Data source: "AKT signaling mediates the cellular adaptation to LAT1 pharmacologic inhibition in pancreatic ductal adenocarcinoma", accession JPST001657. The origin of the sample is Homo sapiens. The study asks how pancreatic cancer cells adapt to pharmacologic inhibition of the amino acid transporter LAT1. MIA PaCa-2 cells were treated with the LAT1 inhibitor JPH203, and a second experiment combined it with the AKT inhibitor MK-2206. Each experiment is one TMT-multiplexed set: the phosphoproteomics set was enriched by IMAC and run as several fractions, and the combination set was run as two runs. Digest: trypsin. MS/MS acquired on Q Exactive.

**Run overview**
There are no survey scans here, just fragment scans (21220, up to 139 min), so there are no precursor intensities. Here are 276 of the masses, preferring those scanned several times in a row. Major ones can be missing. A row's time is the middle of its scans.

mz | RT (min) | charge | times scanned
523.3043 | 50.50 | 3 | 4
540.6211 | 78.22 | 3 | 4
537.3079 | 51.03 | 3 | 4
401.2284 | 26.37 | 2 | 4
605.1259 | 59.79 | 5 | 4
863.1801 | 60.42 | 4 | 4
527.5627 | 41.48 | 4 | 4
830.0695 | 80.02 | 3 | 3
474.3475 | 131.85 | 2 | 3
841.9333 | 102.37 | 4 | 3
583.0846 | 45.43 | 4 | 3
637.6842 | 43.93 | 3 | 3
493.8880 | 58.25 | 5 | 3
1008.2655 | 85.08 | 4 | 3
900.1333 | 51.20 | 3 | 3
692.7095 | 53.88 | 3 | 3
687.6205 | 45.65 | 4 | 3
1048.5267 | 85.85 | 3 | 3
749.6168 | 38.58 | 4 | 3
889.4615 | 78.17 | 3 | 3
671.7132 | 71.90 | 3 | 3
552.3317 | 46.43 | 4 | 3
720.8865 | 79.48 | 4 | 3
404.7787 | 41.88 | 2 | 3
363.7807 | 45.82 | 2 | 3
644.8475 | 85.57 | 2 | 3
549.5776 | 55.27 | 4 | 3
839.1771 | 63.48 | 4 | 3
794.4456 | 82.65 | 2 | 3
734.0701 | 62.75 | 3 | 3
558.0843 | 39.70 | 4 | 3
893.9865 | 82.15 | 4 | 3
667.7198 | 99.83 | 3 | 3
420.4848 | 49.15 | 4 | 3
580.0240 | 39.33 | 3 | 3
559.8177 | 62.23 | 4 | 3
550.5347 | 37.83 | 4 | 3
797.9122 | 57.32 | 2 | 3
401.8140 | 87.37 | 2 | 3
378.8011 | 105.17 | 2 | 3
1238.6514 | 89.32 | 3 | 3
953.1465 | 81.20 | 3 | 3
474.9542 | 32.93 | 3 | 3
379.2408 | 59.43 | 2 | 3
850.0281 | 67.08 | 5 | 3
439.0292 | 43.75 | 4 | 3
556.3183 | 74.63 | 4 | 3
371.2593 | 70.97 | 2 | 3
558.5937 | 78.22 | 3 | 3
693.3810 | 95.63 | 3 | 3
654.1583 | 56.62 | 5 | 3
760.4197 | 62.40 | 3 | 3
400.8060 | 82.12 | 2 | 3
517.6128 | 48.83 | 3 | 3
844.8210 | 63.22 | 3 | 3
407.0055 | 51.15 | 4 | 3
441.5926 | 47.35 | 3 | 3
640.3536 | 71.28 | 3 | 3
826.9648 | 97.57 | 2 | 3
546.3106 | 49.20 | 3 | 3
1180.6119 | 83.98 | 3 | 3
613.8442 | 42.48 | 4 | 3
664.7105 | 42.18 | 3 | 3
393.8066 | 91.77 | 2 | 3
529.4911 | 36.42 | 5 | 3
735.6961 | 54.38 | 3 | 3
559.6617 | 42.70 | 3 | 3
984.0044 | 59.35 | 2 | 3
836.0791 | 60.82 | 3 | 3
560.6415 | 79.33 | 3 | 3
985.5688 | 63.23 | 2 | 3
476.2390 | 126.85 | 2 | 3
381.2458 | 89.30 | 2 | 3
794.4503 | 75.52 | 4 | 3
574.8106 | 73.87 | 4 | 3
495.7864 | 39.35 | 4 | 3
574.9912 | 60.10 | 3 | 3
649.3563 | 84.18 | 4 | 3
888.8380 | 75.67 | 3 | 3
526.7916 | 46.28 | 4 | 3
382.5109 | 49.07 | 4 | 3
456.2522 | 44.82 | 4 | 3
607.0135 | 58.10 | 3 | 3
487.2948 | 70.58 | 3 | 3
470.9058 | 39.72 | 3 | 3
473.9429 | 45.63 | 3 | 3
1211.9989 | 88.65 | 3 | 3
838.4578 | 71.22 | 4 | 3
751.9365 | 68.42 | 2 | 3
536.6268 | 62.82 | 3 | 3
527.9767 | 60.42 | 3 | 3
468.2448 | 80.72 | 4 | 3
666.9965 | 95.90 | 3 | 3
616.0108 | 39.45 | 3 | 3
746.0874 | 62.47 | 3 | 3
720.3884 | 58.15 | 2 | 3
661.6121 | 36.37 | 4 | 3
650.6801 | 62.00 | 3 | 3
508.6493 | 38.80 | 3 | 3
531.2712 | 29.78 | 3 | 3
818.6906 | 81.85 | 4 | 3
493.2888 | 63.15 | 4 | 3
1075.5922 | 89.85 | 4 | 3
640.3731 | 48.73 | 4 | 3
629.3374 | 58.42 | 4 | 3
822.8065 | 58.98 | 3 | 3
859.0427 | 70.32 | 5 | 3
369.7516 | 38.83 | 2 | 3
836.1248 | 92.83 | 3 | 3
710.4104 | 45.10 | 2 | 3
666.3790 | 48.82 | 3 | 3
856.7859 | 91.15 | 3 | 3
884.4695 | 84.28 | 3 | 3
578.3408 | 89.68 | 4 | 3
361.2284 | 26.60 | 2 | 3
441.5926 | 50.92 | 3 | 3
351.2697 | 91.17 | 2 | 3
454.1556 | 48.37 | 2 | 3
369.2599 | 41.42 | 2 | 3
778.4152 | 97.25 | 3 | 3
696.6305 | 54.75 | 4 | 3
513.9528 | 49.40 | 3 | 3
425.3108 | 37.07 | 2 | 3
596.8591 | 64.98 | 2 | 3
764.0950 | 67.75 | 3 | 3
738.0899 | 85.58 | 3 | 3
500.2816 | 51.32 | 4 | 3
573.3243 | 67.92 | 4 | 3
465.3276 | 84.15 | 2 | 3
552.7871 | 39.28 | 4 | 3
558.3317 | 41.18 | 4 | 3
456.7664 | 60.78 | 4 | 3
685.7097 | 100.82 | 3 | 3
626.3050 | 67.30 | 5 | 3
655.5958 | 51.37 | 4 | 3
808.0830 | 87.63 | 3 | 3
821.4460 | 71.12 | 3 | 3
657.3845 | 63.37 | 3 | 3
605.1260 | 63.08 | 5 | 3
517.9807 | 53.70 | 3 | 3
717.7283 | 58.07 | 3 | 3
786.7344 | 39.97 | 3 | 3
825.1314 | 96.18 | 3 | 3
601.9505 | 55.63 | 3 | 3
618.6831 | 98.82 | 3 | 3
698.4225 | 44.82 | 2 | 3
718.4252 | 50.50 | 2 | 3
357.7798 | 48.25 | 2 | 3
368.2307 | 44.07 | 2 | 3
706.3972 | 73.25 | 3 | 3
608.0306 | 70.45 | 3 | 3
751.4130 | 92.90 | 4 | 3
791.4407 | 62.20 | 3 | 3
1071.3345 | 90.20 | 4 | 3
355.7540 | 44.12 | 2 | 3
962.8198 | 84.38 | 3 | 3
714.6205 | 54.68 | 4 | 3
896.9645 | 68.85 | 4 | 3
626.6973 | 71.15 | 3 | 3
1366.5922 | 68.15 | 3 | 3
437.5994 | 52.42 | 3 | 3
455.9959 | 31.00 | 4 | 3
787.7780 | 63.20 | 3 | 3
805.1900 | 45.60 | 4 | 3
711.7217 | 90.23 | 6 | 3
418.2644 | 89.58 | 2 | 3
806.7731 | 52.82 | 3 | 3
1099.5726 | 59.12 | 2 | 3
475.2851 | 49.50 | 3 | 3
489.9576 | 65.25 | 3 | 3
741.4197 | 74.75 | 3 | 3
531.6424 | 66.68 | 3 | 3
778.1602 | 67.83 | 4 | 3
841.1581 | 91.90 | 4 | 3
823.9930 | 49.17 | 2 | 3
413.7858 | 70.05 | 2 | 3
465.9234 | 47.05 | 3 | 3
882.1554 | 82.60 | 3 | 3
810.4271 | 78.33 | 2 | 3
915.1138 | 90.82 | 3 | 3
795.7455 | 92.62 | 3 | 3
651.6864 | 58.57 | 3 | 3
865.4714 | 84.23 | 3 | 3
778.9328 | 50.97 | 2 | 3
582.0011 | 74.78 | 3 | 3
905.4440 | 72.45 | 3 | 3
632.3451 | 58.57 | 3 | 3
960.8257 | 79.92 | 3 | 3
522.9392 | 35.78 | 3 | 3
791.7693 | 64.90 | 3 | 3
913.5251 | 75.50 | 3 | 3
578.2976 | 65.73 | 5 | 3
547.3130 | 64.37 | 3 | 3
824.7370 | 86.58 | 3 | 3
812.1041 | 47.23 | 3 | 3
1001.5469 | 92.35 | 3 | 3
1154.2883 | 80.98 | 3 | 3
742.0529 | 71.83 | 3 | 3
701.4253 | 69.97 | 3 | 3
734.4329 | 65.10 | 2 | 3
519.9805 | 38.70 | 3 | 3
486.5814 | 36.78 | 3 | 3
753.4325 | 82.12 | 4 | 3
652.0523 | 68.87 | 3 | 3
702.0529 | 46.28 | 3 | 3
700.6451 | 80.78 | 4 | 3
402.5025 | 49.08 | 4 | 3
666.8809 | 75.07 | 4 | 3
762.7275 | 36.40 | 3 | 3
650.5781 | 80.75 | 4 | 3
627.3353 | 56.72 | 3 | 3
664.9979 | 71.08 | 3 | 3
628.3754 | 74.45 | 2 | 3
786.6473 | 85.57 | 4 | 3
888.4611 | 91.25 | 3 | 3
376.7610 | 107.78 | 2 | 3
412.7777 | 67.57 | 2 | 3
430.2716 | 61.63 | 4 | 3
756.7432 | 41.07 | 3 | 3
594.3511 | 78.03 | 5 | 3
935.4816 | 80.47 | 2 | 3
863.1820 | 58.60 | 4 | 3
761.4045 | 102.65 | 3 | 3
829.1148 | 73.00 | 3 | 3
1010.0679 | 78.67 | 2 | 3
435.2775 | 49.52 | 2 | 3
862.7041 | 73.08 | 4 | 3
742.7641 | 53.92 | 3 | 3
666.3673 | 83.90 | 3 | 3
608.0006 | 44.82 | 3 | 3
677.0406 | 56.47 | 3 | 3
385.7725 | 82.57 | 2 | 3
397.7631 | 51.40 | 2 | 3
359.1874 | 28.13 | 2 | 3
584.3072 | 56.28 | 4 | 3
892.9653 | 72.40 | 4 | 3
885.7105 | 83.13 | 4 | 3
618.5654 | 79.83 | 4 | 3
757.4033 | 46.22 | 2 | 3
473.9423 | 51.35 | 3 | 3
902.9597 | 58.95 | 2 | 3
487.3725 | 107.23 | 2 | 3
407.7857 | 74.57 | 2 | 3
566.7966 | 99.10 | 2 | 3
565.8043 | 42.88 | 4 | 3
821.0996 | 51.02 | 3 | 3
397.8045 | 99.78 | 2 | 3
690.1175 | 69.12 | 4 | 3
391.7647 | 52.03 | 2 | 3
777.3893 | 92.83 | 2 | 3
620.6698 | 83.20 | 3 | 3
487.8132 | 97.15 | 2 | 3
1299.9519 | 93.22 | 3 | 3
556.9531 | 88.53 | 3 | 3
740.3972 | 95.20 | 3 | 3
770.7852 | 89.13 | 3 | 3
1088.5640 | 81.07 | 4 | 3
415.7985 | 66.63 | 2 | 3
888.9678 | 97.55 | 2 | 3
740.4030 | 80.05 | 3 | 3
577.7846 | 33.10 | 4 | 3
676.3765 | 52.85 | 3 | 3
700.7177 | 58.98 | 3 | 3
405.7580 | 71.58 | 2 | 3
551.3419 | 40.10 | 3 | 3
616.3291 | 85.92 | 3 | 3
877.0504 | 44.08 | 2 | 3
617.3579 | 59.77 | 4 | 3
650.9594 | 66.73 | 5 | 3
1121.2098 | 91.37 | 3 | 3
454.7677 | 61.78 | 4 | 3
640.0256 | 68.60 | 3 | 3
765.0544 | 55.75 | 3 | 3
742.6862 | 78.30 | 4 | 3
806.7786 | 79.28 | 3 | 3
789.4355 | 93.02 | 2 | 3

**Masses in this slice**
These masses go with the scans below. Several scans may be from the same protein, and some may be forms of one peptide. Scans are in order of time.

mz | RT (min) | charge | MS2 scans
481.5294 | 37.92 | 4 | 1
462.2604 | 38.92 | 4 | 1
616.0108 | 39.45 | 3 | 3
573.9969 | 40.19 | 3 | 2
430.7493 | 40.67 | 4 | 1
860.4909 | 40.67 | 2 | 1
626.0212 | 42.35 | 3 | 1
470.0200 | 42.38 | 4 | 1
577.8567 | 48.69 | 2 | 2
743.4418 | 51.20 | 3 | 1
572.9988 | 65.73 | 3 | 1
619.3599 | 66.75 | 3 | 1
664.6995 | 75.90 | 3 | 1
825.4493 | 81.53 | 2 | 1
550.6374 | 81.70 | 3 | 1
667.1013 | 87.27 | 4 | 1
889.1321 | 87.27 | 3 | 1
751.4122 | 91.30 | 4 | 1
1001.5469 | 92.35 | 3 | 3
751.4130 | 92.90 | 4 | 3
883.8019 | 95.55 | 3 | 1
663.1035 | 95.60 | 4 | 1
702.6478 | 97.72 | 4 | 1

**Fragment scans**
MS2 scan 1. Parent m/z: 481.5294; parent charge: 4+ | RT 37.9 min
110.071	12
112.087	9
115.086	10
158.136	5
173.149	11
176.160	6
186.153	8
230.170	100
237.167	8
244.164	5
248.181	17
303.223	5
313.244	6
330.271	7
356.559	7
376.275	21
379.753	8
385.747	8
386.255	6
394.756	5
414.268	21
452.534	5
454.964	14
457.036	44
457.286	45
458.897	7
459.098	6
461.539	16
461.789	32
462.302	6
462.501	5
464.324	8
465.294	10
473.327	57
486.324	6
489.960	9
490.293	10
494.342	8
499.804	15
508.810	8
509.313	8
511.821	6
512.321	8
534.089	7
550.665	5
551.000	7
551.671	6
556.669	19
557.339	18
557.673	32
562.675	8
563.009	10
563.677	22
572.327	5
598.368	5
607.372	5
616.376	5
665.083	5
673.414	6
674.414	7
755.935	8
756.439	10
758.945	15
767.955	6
Fragment matches:
ion	m/z
y1 +K[+229.1629]	376.275
y2 +P	473.327
y2^2	237.167
y4^3 +TR	244.164
y5^2 +P	414.268
b3 +[+42.0106]-GDK[+229.1629]	572.327
b4^2 +K[+229.1629]	465.294
b5-H3PO4^2	499.804
prec-H3PO4^4	457.036
immonium R-NH3	112.087
cleaved tag	230.170
prec-H3PO4^4 M+1	457.286
Peptide call: [+42.0106]-GDK[+229.1629]K[+229.1629]S[+79.9663]PTRPK[+229.1629] [98%]

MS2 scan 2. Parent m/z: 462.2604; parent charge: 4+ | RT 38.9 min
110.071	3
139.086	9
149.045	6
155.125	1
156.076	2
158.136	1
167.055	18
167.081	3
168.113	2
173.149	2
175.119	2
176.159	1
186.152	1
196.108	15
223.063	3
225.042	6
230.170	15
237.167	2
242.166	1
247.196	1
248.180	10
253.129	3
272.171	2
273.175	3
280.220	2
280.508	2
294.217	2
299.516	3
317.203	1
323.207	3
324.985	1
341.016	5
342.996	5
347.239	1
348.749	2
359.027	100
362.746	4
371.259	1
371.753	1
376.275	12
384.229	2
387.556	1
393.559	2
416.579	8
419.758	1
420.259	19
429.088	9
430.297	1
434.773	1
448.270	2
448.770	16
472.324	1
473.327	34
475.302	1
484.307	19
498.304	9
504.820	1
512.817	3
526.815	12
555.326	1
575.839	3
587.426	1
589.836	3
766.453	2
Fragment matches:
ion	m/z
y1 +K[+229.1629]	376.275
y2 +P	473.327
y2^2	237.167
b1 +[+229.1629]-K[+229.1629]	587.426
b1^2	294.217
b3^2 +DH	420.259
b3^3	280.508
b5^2 +NV	526.815
b6^2 +G	555.326
b7-H3PO4^2	589.836
immonium H	110.071
cleaved tag	230.170
Peptide call: [+229.1629]-K[+229.1629]DHNVGS[+79.9663]PPK[+229.1629] [98%]

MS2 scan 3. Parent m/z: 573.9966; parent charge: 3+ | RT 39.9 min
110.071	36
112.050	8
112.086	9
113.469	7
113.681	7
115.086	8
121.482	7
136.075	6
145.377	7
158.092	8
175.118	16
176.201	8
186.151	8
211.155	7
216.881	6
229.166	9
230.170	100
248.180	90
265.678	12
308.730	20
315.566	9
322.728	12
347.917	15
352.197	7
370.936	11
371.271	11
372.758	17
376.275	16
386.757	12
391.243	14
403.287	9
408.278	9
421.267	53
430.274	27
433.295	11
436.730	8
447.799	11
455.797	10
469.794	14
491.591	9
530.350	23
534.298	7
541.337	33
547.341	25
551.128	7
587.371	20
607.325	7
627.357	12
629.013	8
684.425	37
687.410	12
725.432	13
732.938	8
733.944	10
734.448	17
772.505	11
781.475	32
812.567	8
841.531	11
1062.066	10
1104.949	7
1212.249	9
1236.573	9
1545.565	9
Fragment matches:
ion	m/z
y1 +K[+229.1629]	376.275
y2 +G	433.295
y3 +P	530.350
y3^2	265.678
y4 +G	587.371
y5 +P	684.425
y6 +P	781.475
y6^2	391.243
b2^2 +[+229.1629]-GK[+229.1629]	322.728
b3 +Q	772.505
b3^2	386.757
b4-H3PO4	841.531
b4-H3PO4^2	421.267
b5-H3PO4^2	469.794
prec-H3PO4^3	541.337
cleaved tag	230.170
Peptide call: [+229.1629]-GK[+229.1629]QS[+79.9663]PPGPGK[+229.1629] [99%]

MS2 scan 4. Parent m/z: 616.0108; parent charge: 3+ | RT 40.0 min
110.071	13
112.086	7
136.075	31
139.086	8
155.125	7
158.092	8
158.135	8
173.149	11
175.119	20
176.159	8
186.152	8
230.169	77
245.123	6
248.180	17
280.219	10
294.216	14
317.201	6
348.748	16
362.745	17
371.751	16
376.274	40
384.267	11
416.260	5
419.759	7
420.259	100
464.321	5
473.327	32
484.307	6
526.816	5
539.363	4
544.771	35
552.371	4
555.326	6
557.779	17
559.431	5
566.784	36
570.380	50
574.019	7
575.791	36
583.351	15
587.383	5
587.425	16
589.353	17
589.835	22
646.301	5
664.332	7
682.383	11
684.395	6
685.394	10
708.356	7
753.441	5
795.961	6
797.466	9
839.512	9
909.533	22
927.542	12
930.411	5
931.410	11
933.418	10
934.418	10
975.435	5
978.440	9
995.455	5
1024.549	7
Same neutral mass as scan 2, in a different charge state. The peaks in common include that scan's b1, b1^2, b3^2, b5^2, b6^2, y1 and y2.
Fragment matches:
ion	m/z
y1 +K[+229.1629]	376.274
y2 +P	473.327
y3 +P	570.380
b1 +[+229.1629]-K[+229.1629]	587.425
b1^2	294.216
b3 +DH	839.512
b3^2	420.259
b5^2 +NV	526.816
b6^2 +G	555.326
y3-H2O	552.371
y7-H3PO4	909.533
b7-H3PO4^2	589.835
a1	559.431
prec-H3PO4^3	583.351
immonium H	110.071
cleaved tag	230.169
Peptide call: [+229.1629]-K[+229.1629]DHNVGS[+79.9663]PPK[+229.1629] [65%]; or [+229.1629]-K[+229.1629]HDNVGS[+79.9663]PPK[+229.1629] [30%]
Two adjacent residues could be the other way round.

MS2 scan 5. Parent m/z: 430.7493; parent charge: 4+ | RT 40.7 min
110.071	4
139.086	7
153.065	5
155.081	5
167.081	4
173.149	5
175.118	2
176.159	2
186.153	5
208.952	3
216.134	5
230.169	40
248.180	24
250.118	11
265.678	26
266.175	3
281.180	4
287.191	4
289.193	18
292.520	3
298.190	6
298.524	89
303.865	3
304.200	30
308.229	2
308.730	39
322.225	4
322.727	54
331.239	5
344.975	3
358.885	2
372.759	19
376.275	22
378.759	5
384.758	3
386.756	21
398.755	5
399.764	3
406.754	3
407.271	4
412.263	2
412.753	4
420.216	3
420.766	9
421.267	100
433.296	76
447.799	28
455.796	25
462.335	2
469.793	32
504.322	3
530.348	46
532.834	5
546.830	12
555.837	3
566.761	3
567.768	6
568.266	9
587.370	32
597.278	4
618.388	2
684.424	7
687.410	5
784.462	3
Same neutral mass as scan 3, in a different charge state. The peaks in common include that scan's b2^2, b3^2, y1, y2, y3, y3^2, y4 and y5.
Fragment matches:
ion	m/z
y1 +K[+229.1629]	376.275
y2 +G	433.296
y3 +P	530.348
y3^2	265.678
y4 +G	587.370
y5 +P	684.424
b1 +[+229.1629]-G	287.191
b2^2 +K[+229.1629]	322.727
b3^2 +Q	386.756
b4-H3PO4^2	421.267
b5-H3PO4^2	469.793
b7-H3PO4^2	546.830
internal PG	155.081
cleaved tag	230.169
Peptide call: [+229.1629]-GK[+229.1629]QS[+79.9663]PPGPGK[+229.1629] [99%]

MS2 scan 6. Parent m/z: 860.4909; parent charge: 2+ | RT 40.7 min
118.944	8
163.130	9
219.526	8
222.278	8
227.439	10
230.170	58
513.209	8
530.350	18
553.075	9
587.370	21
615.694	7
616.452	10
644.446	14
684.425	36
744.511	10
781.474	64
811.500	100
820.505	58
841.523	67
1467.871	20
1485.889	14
Same neutral mass as scan 3, at another charge. The peaks in common include scan 3's y3, y4, y5 and y6.
Fragment matches:
ion	m/z
y3 +PGK[+229.1629]	530.350
y4 +G	587.370
y5 +P	684.425
y6 +P	781.474
b2 +[+229.1629]-GK[+229.1629]	644.446
b4-H3PO4	841.523
a2	616.452
a3	744.511
prec-H3PO4^2	811.500
cleaved tag	230.170
Peptide call: [+229.1629]-GK[+229.1629]QS[+79.9663]PPGPGK[+229.1629] [99%]

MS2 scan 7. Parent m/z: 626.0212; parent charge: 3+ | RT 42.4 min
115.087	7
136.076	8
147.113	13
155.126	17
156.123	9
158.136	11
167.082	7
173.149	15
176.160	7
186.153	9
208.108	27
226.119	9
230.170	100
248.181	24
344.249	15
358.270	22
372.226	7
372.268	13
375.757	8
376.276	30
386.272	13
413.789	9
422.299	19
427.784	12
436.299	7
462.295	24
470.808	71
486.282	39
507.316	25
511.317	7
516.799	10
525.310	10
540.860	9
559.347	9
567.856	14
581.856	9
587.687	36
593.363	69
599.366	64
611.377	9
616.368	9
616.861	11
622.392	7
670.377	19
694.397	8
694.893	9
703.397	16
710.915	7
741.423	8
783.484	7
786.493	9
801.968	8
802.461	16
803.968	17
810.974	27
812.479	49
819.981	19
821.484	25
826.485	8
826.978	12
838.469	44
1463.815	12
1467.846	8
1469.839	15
Fragment matches:
ion	m/z
y1 +K[+229.1629]	376.276
y2 +M	507.316
y3 +Y	670.377
y4 +A	741.423
y5 +P	838.469
b1 +[+229.1629]-R	386.272
b2^2 +K[+229.1629]	372.268
b3^2 +Q	436.299
b3-NH3^2	427.784
b4-H3PO4^2	470.808
prec-H3PO4^3	593.363
immonium Y	136.076
cleaved tag	230.170
Peptide call: [+229.1629]-RK[+229.1629]QS[+79.9663]PAYMK[+229.1629] [99%]

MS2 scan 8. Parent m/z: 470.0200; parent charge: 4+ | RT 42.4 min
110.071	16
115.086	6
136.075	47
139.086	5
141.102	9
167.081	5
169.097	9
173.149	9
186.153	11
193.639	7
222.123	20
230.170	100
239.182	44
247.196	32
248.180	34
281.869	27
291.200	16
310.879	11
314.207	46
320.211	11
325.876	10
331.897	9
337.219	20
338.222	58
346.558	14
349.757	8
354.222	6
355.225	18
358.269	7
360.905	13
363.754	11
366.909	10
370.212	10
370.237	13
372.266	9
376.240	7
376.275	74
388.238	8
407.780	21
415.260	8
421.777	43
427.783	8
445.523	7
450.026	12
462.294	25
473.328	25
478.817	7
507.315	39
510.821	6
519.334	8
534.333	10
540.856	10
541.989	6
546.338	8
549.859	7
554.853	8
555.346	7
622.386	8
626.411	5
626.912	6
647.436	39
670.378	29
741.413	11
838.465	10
Fragment matches:
ion	m/z
y1 +K[+229.1629]	376.275
y2 +M	507.315
y3 +Y	670.378
y4 +A	741.413
y5 +P	838.465
b1^2 +[+229.1629]-R	193.639
b2^2 +K[+229.1629]	372.266
b3^3 +Q	291.200
b2-NH3^2	363.754
b3-NH3^2	427.783
b5-H3PO4^2	519.334
b6-H3PO4^2	554.853
immonium Y	136.075
cleaved tag	230.170
Peptide call: [+229.1629]-RK[+229.1629]QS[+79.9663]PAYMK[+229.1629] with an M+1 precursor [98%]

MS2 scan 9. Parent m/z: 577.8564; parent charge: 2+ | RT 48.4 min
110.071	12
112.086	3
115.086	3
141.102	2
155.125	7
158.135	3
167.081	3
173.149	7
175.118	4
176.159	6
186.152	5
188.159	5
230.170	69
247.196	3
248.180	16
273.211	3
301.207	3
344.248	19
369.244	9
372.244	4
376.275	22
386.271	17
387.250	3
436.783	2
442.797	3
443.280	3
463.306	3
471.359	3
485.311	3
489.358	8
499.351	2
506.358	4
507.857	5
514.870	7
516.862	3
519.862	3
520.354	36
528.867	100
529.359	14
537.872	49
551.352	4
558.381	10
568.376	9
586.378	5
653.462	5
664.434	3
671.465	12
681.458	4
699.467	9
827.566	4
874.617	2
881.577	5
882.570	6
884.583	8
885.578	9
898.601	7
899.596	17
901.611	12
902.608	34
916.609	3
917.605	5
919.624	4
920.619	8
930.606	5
Fragment matches: no assignments
Peptide call: not identified

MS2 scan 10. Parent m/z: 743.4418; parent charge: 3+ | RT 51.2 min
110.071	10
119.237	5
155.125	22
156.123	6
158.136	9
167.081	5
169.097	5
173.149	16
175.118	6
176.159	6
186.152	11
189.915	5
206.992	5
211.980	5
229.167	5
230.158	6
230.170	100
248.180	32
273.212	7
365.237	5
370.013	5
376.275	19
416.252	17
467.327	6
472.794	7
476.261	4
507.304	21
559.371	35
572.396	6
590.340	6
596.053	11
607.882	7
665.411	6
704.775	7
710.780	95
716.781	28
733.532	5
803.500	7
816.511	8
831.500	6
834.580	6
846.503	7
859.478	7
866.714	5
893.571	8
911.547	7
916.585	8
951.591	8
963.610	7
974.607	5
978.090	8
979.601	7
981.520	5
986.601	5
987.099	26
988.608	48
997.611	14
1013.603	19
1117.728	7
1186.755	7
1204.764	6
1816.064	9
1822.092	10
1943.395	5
Fragment matches:
ion	m/z
y1 +K[+229.1629]	376.275
y2 +K[+229.1629]	733.532
y3 +T	834.580
y4^2 +V	467.327
y6 +PS	1117.728
y6^2	559.371
b3 +[+229.1629]-DK[+229.1629]E	831.500
b3^2	416.252
b4^2 +I	472.794
y7-H3PO4	1186.755
y10-H3PO4^2	893.571
b5-H3PO4	1013.603
b5-H3PO4^2	507.304
a3	803.500
prec-H3PO4^3	710.780
cleaved tag	230.170
Peptide call: [+229.1629]-DK[+229.1629]EIS[+79.9663]PSVTK[+229.1629]K[+229.1629] [99%]

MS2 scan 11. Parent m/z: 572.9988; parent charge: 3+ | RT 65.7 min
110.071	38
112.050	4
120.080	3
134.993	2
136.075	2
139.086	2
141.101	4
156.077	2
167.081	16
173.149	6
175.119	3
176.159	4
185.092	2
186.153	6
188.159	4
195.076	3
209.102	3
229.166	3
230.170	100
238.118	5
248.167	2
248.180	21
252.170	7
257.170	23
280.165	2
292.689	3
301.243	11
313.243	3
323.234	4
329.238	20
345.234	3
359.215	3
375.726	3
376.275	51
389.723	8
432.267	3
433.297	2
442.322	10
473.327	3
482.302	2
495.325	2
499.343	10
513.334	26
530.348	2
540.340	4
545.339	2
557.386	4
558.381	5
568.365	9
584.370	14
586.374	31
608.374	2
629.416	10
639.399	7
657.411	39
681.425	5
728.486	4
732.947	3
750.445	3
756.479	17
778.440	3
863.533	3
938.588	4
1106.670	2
Fragment matches:
ion	m/z
y1 +K[+229.1629]	376.275
y2 +H	513.334
y2^2	257.170
y3 +A	584.370
y3^2	292.689
y4 +P	681.425
b1 +[+229.1629]-V	329.238
b2 +L	442.322
b3 +G	499.343
b4 +S	586.374
b5 +A	657.411
b6 +V	756.479
y2-H2O	495.325
y5-H3PO4	750.445
y5-H3PO4^2	375.726
y6-H3PO4	863.533
y6-H3PO4^2	432.267
b4-H2O	568.365
b5-H2O	639.399
b8-H3PO4	938.588
b10-H3PO4	1106.670
a1	301.243
a4	558.381
a5	629.416
a6	728.486
prec-H3PO4^3	540.340
internal AH	209.102
immonium H	110.071
cleaved tag	230.170
Peptide call: [+229.1629]-VLGSAVLS[+79.9663]PAHK[+229.1629] [99%]

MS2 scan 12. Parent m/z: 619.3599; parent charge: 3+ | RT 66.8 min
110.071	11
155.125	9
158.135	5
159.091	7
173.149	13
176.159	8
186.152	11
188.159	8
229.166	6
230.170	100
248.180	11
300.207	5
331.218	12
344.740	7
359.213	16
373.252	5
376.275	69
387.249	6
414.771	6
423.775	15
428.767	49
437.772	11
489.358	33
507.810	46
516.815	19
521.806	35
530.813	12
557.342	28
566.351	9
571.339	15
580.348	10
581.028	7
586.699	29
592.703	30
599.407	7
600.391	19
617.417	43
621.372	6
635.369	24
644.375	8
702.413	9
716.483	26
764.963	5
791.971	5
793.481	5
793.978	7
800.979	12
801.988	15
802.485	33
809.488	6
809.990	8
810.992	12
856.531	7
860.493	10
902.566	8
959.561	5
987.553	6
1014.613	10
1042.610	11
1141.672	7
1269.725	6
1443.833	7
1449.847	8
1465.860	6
Fragment matches:
ion	m/z
y1 +K[+229.1629]	376.275
y2 +L	489.358
y3 +Q	617.417
y5 +WV	902.566
b1 +[+229.1629]-E	359.213
b3^2 +K[+229.1629]G	387.249
y3-H2O	599.407
y3-NH3	600.391
b4-H3PO4	856.531
b4-H3PO4^2	428.767
b5-H3PO4	1042.610
b5-H3PO4^2	521.806
b6-H3PO4	1141.672
b6-H3PO4^2	571.339
b7-H3PO4	1269.725
b7-H3PO4^2	635.369
a1	331.218
prec-H3PO4^3	586.699
immonium W	159.091
cleaved tag	230.170
Peptide call: [+229.1629]-EK[+229.1629]GT[+79.9663]WVQLK[+229.1629] [98%]

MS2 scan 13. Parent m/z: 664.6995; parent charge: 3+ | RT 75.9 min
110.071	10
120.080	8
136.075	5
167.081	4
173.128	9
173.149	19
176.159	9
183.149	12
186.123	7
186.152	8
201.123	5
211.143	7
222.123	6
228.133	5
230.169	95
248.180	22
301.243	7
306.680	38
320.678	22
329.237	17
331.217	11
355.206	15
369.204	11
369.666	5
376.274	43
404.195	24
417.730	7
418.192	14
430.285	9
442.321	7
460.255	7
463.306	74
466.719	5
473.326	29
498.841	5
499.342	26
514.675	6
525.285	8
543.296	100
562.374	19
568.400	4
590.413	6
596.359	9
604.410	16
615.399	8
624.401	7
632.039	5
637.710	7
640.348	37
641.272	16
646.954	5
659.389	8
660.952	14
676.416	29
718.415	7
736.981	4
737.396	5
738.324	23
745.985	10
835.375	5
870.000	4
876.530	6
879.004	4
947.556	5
Fragment matches:
ion	m/z
y1 +K[+229.1629]	376.274
y2 +S	463.306
y3 +V	562.374
y4 +N	676.416
y6 +SL	876.530
b1 +[+229.1629]-T	331.217
b2 +E	460.255
b3 +T[+79.9663]	641.272
b4 +P	738.324
b5 +P	835.375
y4-NH3	659.389
b3-H3PO4	543.296
b4-H3PO4	640.348
b5-H3PO4	737.396
prec-H3PO4^3	632.039
cleaved tag	230.169
Peptide call: [+229.1629]-TET[+79.9663]PPPLASLNVSK[+229.1629] [99%]

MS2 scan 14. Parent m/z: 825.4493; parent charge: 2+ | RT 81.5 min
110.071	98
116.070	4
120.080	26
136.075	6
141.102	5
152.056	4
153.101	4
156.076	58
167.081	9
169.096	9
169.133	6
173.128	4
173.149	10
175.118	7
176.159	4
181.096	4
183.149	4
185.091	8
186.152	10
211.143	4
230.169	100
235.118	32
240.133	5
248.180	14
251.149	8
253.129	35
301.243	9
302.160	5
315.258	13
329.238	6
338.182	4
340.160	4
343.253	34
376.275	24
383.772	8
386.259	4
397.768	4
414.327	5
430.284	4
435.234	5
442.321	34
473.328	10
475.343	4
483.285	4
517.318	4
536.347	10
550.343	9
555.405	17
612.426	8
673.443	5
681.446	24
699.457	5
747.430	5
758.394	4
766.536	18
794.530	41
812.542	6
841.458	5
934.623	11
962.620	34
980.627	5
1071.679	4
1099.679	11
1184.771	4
Fragment matches:
ion	m/z
y1 +H	156.076
y2 +P	253.129
y3 +S	340.160
y7	758.394
b1 +[+229.1629]-L	343.253
b2 +V	442.321
b3 +I	555.405
b4 +G	612.426
y2-H2O	235.118
y4-H2O	435.234
b5-H3PO4	681.446
b6-H3PO4	794.530
b8-H3PO4	962.620
b9-H3PO4	1099.679
b9-H3PO4^2	550.343
a1	315.258
a2	414.327
internal PA-CO	141.102
internal SP-H2O	167.081
internal PA	169.096
internal LP-CO	183.149
internal SP	185.091
internal LP	211.143
internal HL	251.149
internal HLS	338.182
immonium H	110.071
cleaved tag	230.169
Peptide call: [+229.1629]-LVIGS[+79.9663]LPAHLSPH [95%]

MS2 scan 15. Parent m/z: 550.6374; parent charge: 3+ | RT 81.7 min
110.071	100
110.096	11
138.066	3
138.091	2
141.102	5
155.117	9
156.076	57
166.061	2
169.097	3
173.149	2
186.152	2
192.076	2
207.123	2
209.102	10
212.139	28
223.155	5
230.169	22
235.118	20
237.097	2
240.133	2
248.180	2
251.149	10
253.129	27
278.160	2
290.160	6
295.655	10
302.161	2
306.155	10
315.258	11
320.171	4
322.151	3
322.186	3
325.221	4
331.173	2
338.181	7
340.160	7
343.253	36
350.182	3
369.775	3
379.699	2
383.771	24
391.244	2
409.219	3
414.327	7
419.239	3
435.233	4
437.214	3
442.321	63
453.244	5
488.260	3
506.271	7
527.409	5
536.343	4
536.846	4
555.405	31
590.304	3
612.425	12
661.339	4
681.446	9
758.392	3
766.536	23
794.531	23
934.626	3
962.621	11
Same neutral mass as scan 14, at another charge and at about the same time. Recurring here: scan 14's b1, b2, b3, b4, y1, y2, y3 and y7.
Fragment matches:
ion	m/z
y1 +H	156.076
y2 +P	253.129
y3 +S	340.160
y4 +L	453.244
y5 +H	590.304
y5^2	295.655
y6 +A	661.339
y6^2	331.173
y7 +P	758.392
y7^2	379.699
b1 +[+229.1629]-L	343.253
b2 +V	442.321
b3 +I	555.405
b4 +G	612.425
y1-H2O	138.066
y2-H2O	235.118
y3-H2O	322.151
y4-H2O	435.233
b5-H3PO4	681.446
b6-H3PO4	794.531
b8-H3PO4	962.621
a1	315.258
a2	414.327
a3	527.409
internal PA-CO	141.102
internal PA	169.097
internal AH	209.102
internal HL-CO	223.155
internal HL	251.149
internal PAH	306.155
internal HLS-H2O	320.171
internal AHL	322.186
internal HLS	338.181
internal AHLS	409.219
internal LPAH	419.239
internal PAHLS	506.271
immonium H	110.071
cleaved tag	230.169
Peptide call: [+229.1629]-LVIGS[+79.9663]LPAHLSPH [99%]

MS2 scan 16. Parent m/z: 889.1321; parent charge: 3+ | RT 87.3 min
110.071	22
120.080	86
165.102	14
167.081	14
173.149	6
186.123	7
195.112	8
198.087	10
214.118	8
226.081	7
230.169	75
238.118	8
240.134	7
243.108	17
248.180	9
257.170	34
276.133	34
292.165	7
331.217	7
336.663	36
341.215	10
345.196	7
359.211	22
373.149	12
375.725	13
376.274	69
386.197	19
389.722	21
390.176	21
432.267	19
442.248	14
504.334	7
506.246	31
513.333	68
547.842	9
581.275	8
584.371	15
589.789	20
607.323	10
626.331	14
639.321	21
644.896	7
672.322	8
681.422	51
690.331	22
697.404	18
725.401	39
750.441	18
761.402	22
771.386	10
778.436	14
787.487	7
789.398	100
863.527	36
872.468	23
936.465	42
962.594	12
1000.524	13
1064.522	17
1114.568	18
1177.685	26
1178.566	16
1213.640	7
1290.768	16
Relative to scan 11, this peptide measures about 948.40 Da heavier. The peaks in common include scan 11's y1, y2, y2^2, y3 and y4.
Fragment matches:
ion	m/z
y1 +K[+229.1629]	376.274
y2 +H	513.333
y2^2	257.170
y3 +A	584.371
y4 +P	681.422
y4^2	341.215
b1 +[+229.1629]-E	359.211
b2 +M[+15.9949]	506.246
b4 +PS	690.331
b5 +V	789.398
b6 +F	936.465
b7 +Q	1064.522
b8 +N	1178.566
y5-H3PO4	750.441
y5-H3PO4^2	375.725
y6-H3PO4	863.527
y6-H3PO4^2	432.267
y7-H3PO4	962.594
y10-H3PO4	1177.685
y11-H3PO4	1290.768
b2-CH4SO	442.248
b4-CH4SO	626.331
b4-H2O	672.322
b5-CH4SO	725.401
b5-H2O	771.386
b6-CH4SO	872.468
b7-CH4SO	1000.524
b8-CH4SO	1114.568
b9-CH4SO	1213.640
a1	331.217
a5	761.402
internal NV-CO	186.123
internal NV	214.118
internal QN	243.108
internal FQ	276.133
internal FQN	390.176
immonium H	110.071
immonium F	120.080
cleaved tag	230.169
Peptide call: [+229.1629]-EM[+15.9949]PSVFQNVLGSAVLS[+79.9663]PAHK[+229.1629] [99%]

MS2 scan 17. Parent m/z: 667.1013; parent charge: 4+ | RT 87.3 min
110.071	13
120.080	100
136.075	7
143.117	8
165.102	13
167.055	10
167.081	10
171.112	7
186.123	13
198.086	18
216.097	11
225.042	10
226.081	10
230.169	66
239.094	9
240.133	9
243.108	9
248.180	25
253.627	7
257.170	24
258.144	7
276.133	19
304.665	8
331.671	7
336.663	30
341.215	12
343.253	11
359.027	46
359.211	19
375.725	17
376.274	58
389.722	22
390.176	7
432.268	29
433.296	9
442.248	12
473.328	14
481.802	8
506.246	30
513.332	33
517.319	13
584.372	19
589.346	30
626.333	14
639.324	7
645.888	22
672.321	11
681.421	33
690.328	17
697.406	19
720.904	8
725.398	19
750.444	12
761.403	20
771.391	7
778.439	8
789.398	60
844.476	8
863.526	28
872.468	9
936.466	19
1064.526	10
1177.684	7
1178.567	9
Same neutral mass as scan 16, at another charge and at about the same time. Recurring here: that scan's b7, b8, y1, y2, y2^2, y3, y4 and y4^2.
Fragment matches:
ion	m/z
y1 +K[+229.1629]	376.274
y2 +H	513.332
y2^2	257.170
y3 +A	584.372
y4 +P	681.421
y4^2	341.215
y15^3	626.333
b1 +[+229.1629]-E	359.211
b2 +M[+15.9949]	506.246
b4 +PS	690.328
b5 +V	789.398
b6 +F	936.466
b7 +Q	1064.526
b8 +N	1178.567
y5-H3PO4	750.444
y5-H3PO4^2	375.725
y6-H3PO4	863.526
y6-H3PO4^2	432.268
y7-H3PO4^2	481.802
y8-H3PO4^2	517.319
y10-H3PO4	1177.684
y10-H3PO4^2	589.346
y11-H3PO4^2	645.888
b2-CH4SO	442.248
b4-H2O	672.321
b5-CH4SO	725.398
b5-H2O	771.391
b6-CH4SO	872.468
a5	761.403
internal LG-CO	143.117
internal LG	171.112
internal GSA-H2O	198.086
internal GSA	216.097
internal LGS-H2O	240.133
internal QN	243.108
internal LGS	258.144
internal FQ	276.133
internal FQN	390.176
immonium H	110.071
immonium F	120.080
cleaved tag	230.169
Peptide call: [+229.1629]-EM[+15.9949]PSVFQNVLGSAVLS[+79.9663]PAHK[+229.1629] [99%]

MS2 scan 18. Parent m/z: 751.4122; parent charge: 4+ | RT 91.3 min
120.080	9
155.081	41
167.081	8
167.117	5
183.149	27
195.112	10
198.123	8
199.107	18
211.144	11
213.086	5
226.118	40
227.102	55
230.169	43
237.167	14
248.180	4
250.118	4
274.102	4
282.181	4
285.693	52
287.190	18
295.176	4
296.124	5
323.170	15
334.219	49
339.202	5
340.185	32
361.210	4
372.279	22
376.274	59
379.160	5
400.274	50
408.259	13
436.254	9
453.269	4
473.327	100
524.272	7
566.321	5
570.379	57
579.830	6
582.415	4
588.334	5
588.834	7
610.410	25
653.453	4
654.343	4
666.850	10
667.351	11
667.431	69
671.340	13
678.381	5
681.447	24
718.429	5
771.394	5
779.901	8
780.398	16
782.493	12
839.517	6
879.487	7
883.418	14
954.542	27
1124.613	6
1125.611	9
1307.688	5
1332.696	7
Fragment matches:
ion	m/z
y1 +K[+229.1629]	376.274
y2 +P	473.327
y2^2	237.167
y3 +P	570.379
y3^2	285.693
y4 +P	667.431
y4^2	334.219
b1 +[+229.1629]-G	287.190
b2 +I	400.274
b4 +PL	610.410
b5 +A	681.447
b6 +T	782.493
b7 +G	839.517
b8 +D	954.542
b10-H3PO4	1124.613
a2	372.279
a4	582.415
a5	653.453
internal PG	155.081
internal PP-CO	167.117
internal IP-CO	183.149
internal PP	195.112
internal PE-CO	199.107
internal IP	211.144
internal PGA	226.118
internal PE	227.102
internal TGD	274.102
internal PLA	282.181
internal PGAP	323.170
internal LPGA	339.202
internal PEL	340.185
internal PGAPL	436.254
internal PELL	453.269
cleaved tag	230.169
Peptide call: [+229.1629]-GIPLATGDTS[+79.9663]PEPELLPGAPLPPPK[+229.1629] [75%]; or [+229.1629]-GIPLATGDT[+79.9663]SPEPELLPGAPLPPPK[+229.1629] [20%]
Too few site-determining ions to place the modification firmly.

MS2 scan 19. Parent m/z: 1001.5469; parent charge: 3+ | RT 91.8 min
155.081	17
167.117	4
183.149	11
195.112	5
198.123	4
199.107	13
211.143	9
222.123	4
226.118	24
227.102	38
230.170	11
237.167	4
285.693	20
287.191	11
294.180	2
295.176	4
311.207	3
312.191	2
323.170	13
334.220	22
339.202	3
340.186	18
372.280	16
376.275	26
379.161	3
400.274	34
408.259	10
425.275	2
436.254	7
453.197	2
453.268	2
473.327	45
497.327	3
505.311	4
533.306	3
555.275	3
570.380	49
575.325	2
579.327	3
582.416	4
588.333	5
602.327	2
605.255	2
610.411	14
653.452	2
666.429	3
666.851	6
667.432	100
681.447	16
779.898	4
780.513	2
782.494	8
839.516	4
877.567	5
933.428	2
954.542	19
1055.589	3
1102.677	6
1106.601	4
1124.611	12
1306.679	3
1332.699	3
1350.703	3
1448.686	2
Fragment matches:
ion	m/z
y1 +K[+229.1629]	376.275
y2 +P	473.327
y2^2	237.167
y3 +P	570.380
y3^2	285.693
y4 +P	667.432
y4^2	334.220
y5 +L	780.513
y6 +P	877.567
y9 +PGA	1102.677
b1 +[+229.1629]-G	287.191
b2 +I	400.274
b3 +P	497.327
b4 +L	610.411
b5 +A	681.447
b6 +T	782.494
b7 +G	839.516
b8 +D	954.542
b9 +T	1055.589
b12 +S[+79.9663]PE	1448.686
b10-H3PO4	1124.611
b12-H3PO4	1350.703
a2	372.280
a4	582.416
a5	653.452
internal PG	155.081
internal PP-CO	167.117
internal IP-CO	183.149
internal PP	195.112
internal PE-CO	199.107
internal IP	211.143
internal PGA	226.118
internal PE	227.102
internal PGAP	323.170
internal LPGA	339.202
internal PEL	340.186
internal PGAPL	436.254
internal PEPE	453.197
internal PELL	453.268
internal PGAPLP	533.306
internal PLATGD	555.275
cleaved tag	230.170
Peptide call: [+229.1629]-GIPLATGDTS[+79.9663]PEPELLPGAPLPPPK[+229.1629] [98%]

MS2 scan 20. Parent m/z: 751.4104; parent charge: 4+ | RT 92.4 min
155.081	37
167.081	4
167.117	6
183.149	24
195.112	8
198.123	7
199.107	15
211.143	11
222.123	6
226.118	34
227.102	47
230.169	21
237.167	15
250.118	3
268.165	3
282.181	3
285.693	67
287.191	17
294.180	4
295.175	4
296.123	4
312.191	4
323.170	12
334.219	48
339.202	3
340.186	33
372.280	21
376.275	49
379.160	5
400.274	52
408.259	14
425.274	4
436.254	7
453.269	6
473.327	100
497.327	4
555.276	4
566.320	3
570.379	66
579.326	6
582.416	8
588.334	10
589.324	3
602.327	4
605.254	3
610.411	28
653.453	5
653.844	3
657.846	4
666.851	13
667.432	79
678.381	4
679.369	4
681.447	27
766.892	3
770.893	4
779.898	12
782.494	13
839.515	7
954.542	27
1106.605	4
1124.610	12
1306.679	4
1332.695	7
The same neutral mass as scan 19, at another charge. The peaks in common include scan 19's b8, y1, y2, y2^2, y3, y3^2, y4 and y4^2.
Fragment matches:
ion	m/z
y1 +K[+229.1629]	376.275
y2 +P	473.327
y2^2	237.167
y3 +P	570.379
y3^2	285.693
y4 +P	667.432
y4^2	334.219
b1 +[+229.1629]-G	287.191
b2 +I	400.274
b3 +P	497.327
b4 +L	610.411
b5 +A	681.447
b6 +T	782.494
b7 +G	839.515
b8 +D	954.542
b10-H3PO4	1124.610
a2	372.280
a4	582.416
a5	653.453
internal PG	155.081
internal PP-CO	167.117
internal IP-CO	183.149
internal PP	195.112
internal PE-CO	199.107
internal IP	211.143
internal PGA	226.118
internal PE	227.102
internal LPG	268.165
internal PLA	282.181
internal PGAP	323.170
internal LPGA	339.202
internal PEL	340.186
internal PGAPL	436.254
internal PELL	453.269
internal PLATGD	555.276
internal PEPELL	679.369
cleaved tag	230.169
Peptide call: [+229.1629]-GIPLATGDTS[+79.9663]PEPELLPGAPLPPPK[+229.1629] [75%]; or [+229.1629]-GIPLATGDT[+79.9663]SPEPELLPGAPLPPPK[+229.1629] [20%]
Too few site-determining ions to place the modification firmly.

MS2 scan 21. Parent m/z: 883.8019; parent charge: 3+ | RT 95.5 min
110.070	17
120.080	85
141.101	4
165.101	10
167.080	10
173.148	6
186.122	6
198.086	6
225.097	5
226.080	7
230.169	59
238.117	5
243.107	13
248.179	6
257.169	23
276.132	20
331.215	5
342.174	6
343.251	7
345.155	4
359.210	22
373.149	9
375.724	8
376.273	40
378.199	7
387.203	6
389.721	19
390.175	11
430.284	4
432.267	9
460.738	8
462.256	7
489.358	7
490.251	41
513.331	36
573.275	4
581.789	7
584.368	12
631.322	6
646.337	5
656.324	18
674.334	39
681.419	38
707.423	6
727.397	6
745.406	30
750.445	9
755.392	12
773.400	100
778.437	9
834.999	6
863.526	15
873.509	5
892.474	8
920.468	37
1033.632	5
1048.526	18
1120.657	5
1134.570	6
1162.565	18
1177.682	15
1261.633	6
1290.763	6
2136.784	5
Relative to scan 16, the neutral mass is about 15.99 Da lighter. Shared peaks include that scan's b1, y1, y2, y2^2, y3 and y4. Moved by the same mass: scan 16's b2 to 490.251, b4 to 674.334, b5 to 773.400, b6 to 920.468, b7 to 1048.526.
Fragment matches:
ion	m/z
y1 +K[+229.1629]	376.273
y2 +H	513.331
y2^2	257.169
y3 +A	584.368
y4 +P	681.419
b1 +[+229.1629]-E	359.210
b2 +M	490.251
b4 +PS	674.334
b5 +V	773.400
b6 +F	920.468
b7 +Q	1048.526
b8 +N	1162.565
b9 +V	1261.633
y5-H3PO4	750.445
y5-H3PO4^2	375.724
y6-H3PO4	863.526
y6-H3PO4^2	432.267
y8-H3PO4	1033.632
y9-H3PO4	1120.657
y10-H3PO4	1177.682
y11-H3PO4	1290.763
b4-H2O	656.324
b5-H2O	755.392
a1	331.215
a2	462.256
a4	646.337
a5	745.406
a6	892.474
a8	1134.570
internal QN	243.107
internal FQ	276.132
internal QNV	342.174
internal FQN	390.175
immonium H	110.070
immonium F	120.080
cleaved tag	230.169
Peptide call: [+229.1629]-EMPSVFQNVLGSAVLS[+79.9663]PAHK[+229.1629] [99%]

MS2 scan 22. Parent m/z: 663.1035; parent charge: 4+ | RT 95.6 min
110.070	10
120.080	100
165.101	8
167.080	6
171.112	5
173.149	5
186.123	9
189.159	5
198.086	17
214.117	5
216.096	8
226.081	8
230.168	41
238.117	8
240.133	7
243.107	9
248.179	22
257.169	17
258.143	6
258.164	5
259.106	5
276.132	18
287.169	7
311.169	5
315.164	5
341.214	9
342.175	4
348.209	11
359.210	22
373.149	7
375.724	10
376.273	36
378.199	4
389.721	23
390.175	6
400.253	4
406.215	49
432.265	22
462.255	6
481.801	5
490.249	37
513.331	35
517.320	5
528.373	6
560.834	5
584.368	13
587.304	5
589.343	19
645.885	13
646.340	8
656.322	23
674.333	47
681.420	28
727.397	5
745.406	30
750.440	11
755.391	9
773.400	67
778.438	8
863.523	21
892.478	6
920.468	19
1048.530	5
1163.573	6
Same neutral mass as scan 21, in a different charge state and at about the same time. Recurring here: scan 21's b5, b6, b7, y1, y2, y2^2, y3 and y4.
Fragment matches:
ion	m/z
y1 +K[+229.1629]	376.273
y2 +H	513.331
y2^2	257.169
y3 +A	584.368
y4 +P	681.420
y4^2	341.214
b1 +[+229.1629]-E	359.210
b2 +M	490.249
b3 +P	587.304
b4 +S	674.333
b5 +V	773.400
b6 +F	920.468
b7 +Q	1048.530
y5-H3PO4	750.440
y5-H3PO4^2	375.724
y6-H3PO4	863.523
y6-H3PO4^2	432.265
y7-H3PO4^2	481.801
y8-H3PO4^2	517.320
y9-H3PO4^2	560.834
y10-H3PO4^2	589.343
y11-H3PO4^2	645.885
b4-H2O	656.322
b5-H2O	755.391
a2	462.255
a4	646.340
a5	745.406
a6	892.478
internal LG	171.112
internal NV-CO	186.123
internal GSA-H2O	198.086
internal NV	214.117
internal GSA	216.096
internal LGS-H2O	240.133
internal QN	243.107
internal LGS	258.143
internal FQ	276.132
internal GSAV	315.164
internal QNV	342.175
internal FQN	390.175
immonium H	110.070
immonium F	120.080
cleaved tag	230.168
Peptide call: [+229.1629]-EMPSVFQNVLGSAVLS[+79.9663]PAHK[+229.1629] [99%]

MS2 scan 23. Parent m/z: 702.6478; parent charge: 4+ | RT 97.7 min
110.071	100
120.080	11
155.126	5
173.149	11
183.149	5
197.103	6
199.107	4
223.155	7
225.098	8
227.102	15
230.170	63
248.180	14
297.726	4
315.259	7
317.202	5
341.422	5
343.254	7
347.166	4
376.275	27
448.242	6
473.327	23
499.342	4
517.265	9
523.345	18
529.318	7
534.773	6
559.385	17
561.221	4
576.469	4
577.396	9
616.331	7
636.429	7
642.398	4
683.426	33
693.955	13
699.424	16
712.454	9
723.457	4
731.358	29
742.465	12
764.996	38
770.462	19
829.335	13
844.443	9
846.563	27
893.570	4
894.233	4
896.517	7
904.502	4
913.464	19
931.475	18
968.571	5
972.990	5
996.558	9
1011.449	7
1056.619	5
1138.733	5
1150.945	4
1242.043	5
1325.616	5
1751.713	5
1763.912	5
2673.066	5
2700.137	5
Fragment matches:
ion	m/z
y1 +K[+229.1629]	376.275
y2 +F	523.345
y3 +L	636.429
y5 +PL	846.563
y9^2	764.996
b1 +[+229.1629]-S	317.202
b2 +M	448.242
b5 +S[+79.9663]VD	829.335
b12^3	616.331
b3-H3PO4	517.265
b5-H3PO4	731.358
b6-H3PO4	844.443
b7-H3PO4	931.475
b7-H2O	1011.449
b8-H3PO4^2	534.773
b13-NH3^2	972.990
internal SH-CO	197.103
internal SH	225.098
internal PLK[+229.1629]D	683.426
internal PLK[+229.1629]DPL	893.570
immonium H	110.071
immonium F	120.080
cleaved tag	230.170
Peptide call: [+229.1629]-SMS[+79.9663]VDLSHIPLK[+229.1629]DPLLFK[+229.1629] [99%]

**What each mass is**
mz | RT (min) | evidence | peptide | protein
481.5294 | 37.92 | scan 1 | [+42.0106]-GDK[+229.1629]K[+229.1629]S[+79.9663]PTRPK[+229.1629] | RYBP (or a close relative)
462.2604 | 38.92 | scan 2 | [+229.1629]-K[+229.1629]DHNVGS[+79.9663]PPK[+229.1629] | BLTP3B
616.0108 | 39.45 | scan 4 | [+229.1629]-K[+229.1629]DHNVGS[+79.9663]PPK[+229.1629] (uncertain) | BLTP3B, if the peptide is right
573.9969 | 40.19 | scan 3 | [+229.1629]-GK[+229.1629]QS[+79.9663]PPGPGK[+229.1629] | ZNF217
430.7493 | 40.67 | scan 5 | [+229.1629]-GK[+229.1629]QS[+79.9663]PPGPGK[+229.1629] | ZNF217
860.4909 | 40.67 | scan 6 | [+229.1629]-GK[+229.1629]QS[+79.9663]PPGPGK[+229.1629] | ZNF217
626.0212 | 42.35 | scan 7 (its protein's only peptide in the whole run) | [+229.1629]-RK[+229.1629]QS[+79.9663]PAYMK[+229.1629] | IKZF2 (rests on one peptide)
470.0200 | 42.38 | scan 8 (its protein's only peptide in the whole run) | [+229.1629]-RK[+229.1629]QS[+79.9663]PAYMK[+229.1629] with an M+1 precursor | IKZF2 (rests on one peptide)
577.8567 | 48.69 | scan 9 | unassigned | -
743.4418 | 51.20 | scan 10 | [+229.1629]-DK[+229.1629]EIS[+79.9663]PSVTK[+229.1629]K[+229.1629] | RYBP
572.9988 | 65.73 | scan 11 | [+229.1629]-VLGSAVLS[+79.9663]PAHK[+229.1629] | ZNF217
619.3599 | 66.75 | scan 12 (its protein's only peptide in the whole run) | [+229.1629]-EK[+229.1629]GT[+79.9663]WVQLK[+229.1629] | RPL21 (rests on one peptide)
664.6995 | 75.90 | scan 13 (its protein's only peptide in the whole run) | [+229.1629]-TET[+79.9663]PPPLASLNVSK[+229.1629] | LSM12 (rests on one peptide)
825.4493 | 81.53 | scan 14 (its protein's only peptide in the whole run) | [+229.1629]-LVIGS[+79.9663]LPAHLSPH | ZNRF2 (rests on one peptide)
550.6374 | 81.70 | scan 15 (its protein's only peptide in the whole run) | [+229.1629]-LVIGS[+79.9663]LPAHLSPH | ZNRF2 (rests on one peptide)
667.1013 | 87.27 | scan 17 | [+229.1629]-EM[+15.9949]PSVFQNVLGSAVLS[+79.9663]PAHK[+229.1629] | ZNF217
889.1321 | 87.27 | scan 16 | [+229.1629]-EM[+15.9949]PSVFQNVLGSAVLS[+79.9663]PAHK[+229.1629] | ZNF217
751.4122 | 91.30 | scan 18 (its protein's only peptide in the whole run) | [+229.1629]-GIPLATGDTS[+79.9663]PEPELLPGAPLPPPK[+229.1629] (site uncertain) | EIF3G (rests on one peptide)
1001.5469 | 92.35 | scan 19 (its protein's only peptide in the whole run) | [+229.1629]-GIPLATGDTS[+79.9663]PEPELLPGAPLPPPK[+229.1629] | EIF3G (rests on one peptide)
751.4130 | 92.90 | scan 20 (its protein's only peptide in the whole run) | [+229.1629]-GIPLATGDTS[+79.9663]PEPELLPGAPLPPPK[+229.1629] (site uncertain) | EIF3G (rests on one peptide)
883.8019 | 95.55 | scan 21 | [+229.1629]-EMPSVFQNVLGSAVLS[+79.9663]PAHK[+229.1629] | ZNF217
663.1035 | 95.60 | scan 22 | [+229.1629]-EMPSVFQNVLGSAVLS[+79.9663]PAHK[+229.1629] | ZNF217
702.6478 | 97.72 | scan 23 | [+229.1629]-SMS[+79.9663]VDLSHIPLK[+229.1629]DPLLFK[+229.1629] | BLTP3B

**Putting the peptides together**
- Scans 1 and 10: 2 peptides of RING1 and YY1-binding protein (RYBP, Q8N488). These scans cover residues 4-13 and 95-105 of its 228 residues. 1 of the peptides could also come from a close relative.
- Scans 2 and 23: 2 peptides of Bridge-like lipid transfer protein family member 3B (BLTP3B, A0JNW5). These scans cover residues 408-417 and 933-950 of its 1464 residues. Scan 4 may belong here too.
- Scans 3, 5, 6, 11, 16, 17, 21 and 22: 3 peptides of Zinc finger protein 217 (ZNF217, O75362). These scans cover residues 578-597 and 792-801 of its 1048 residues.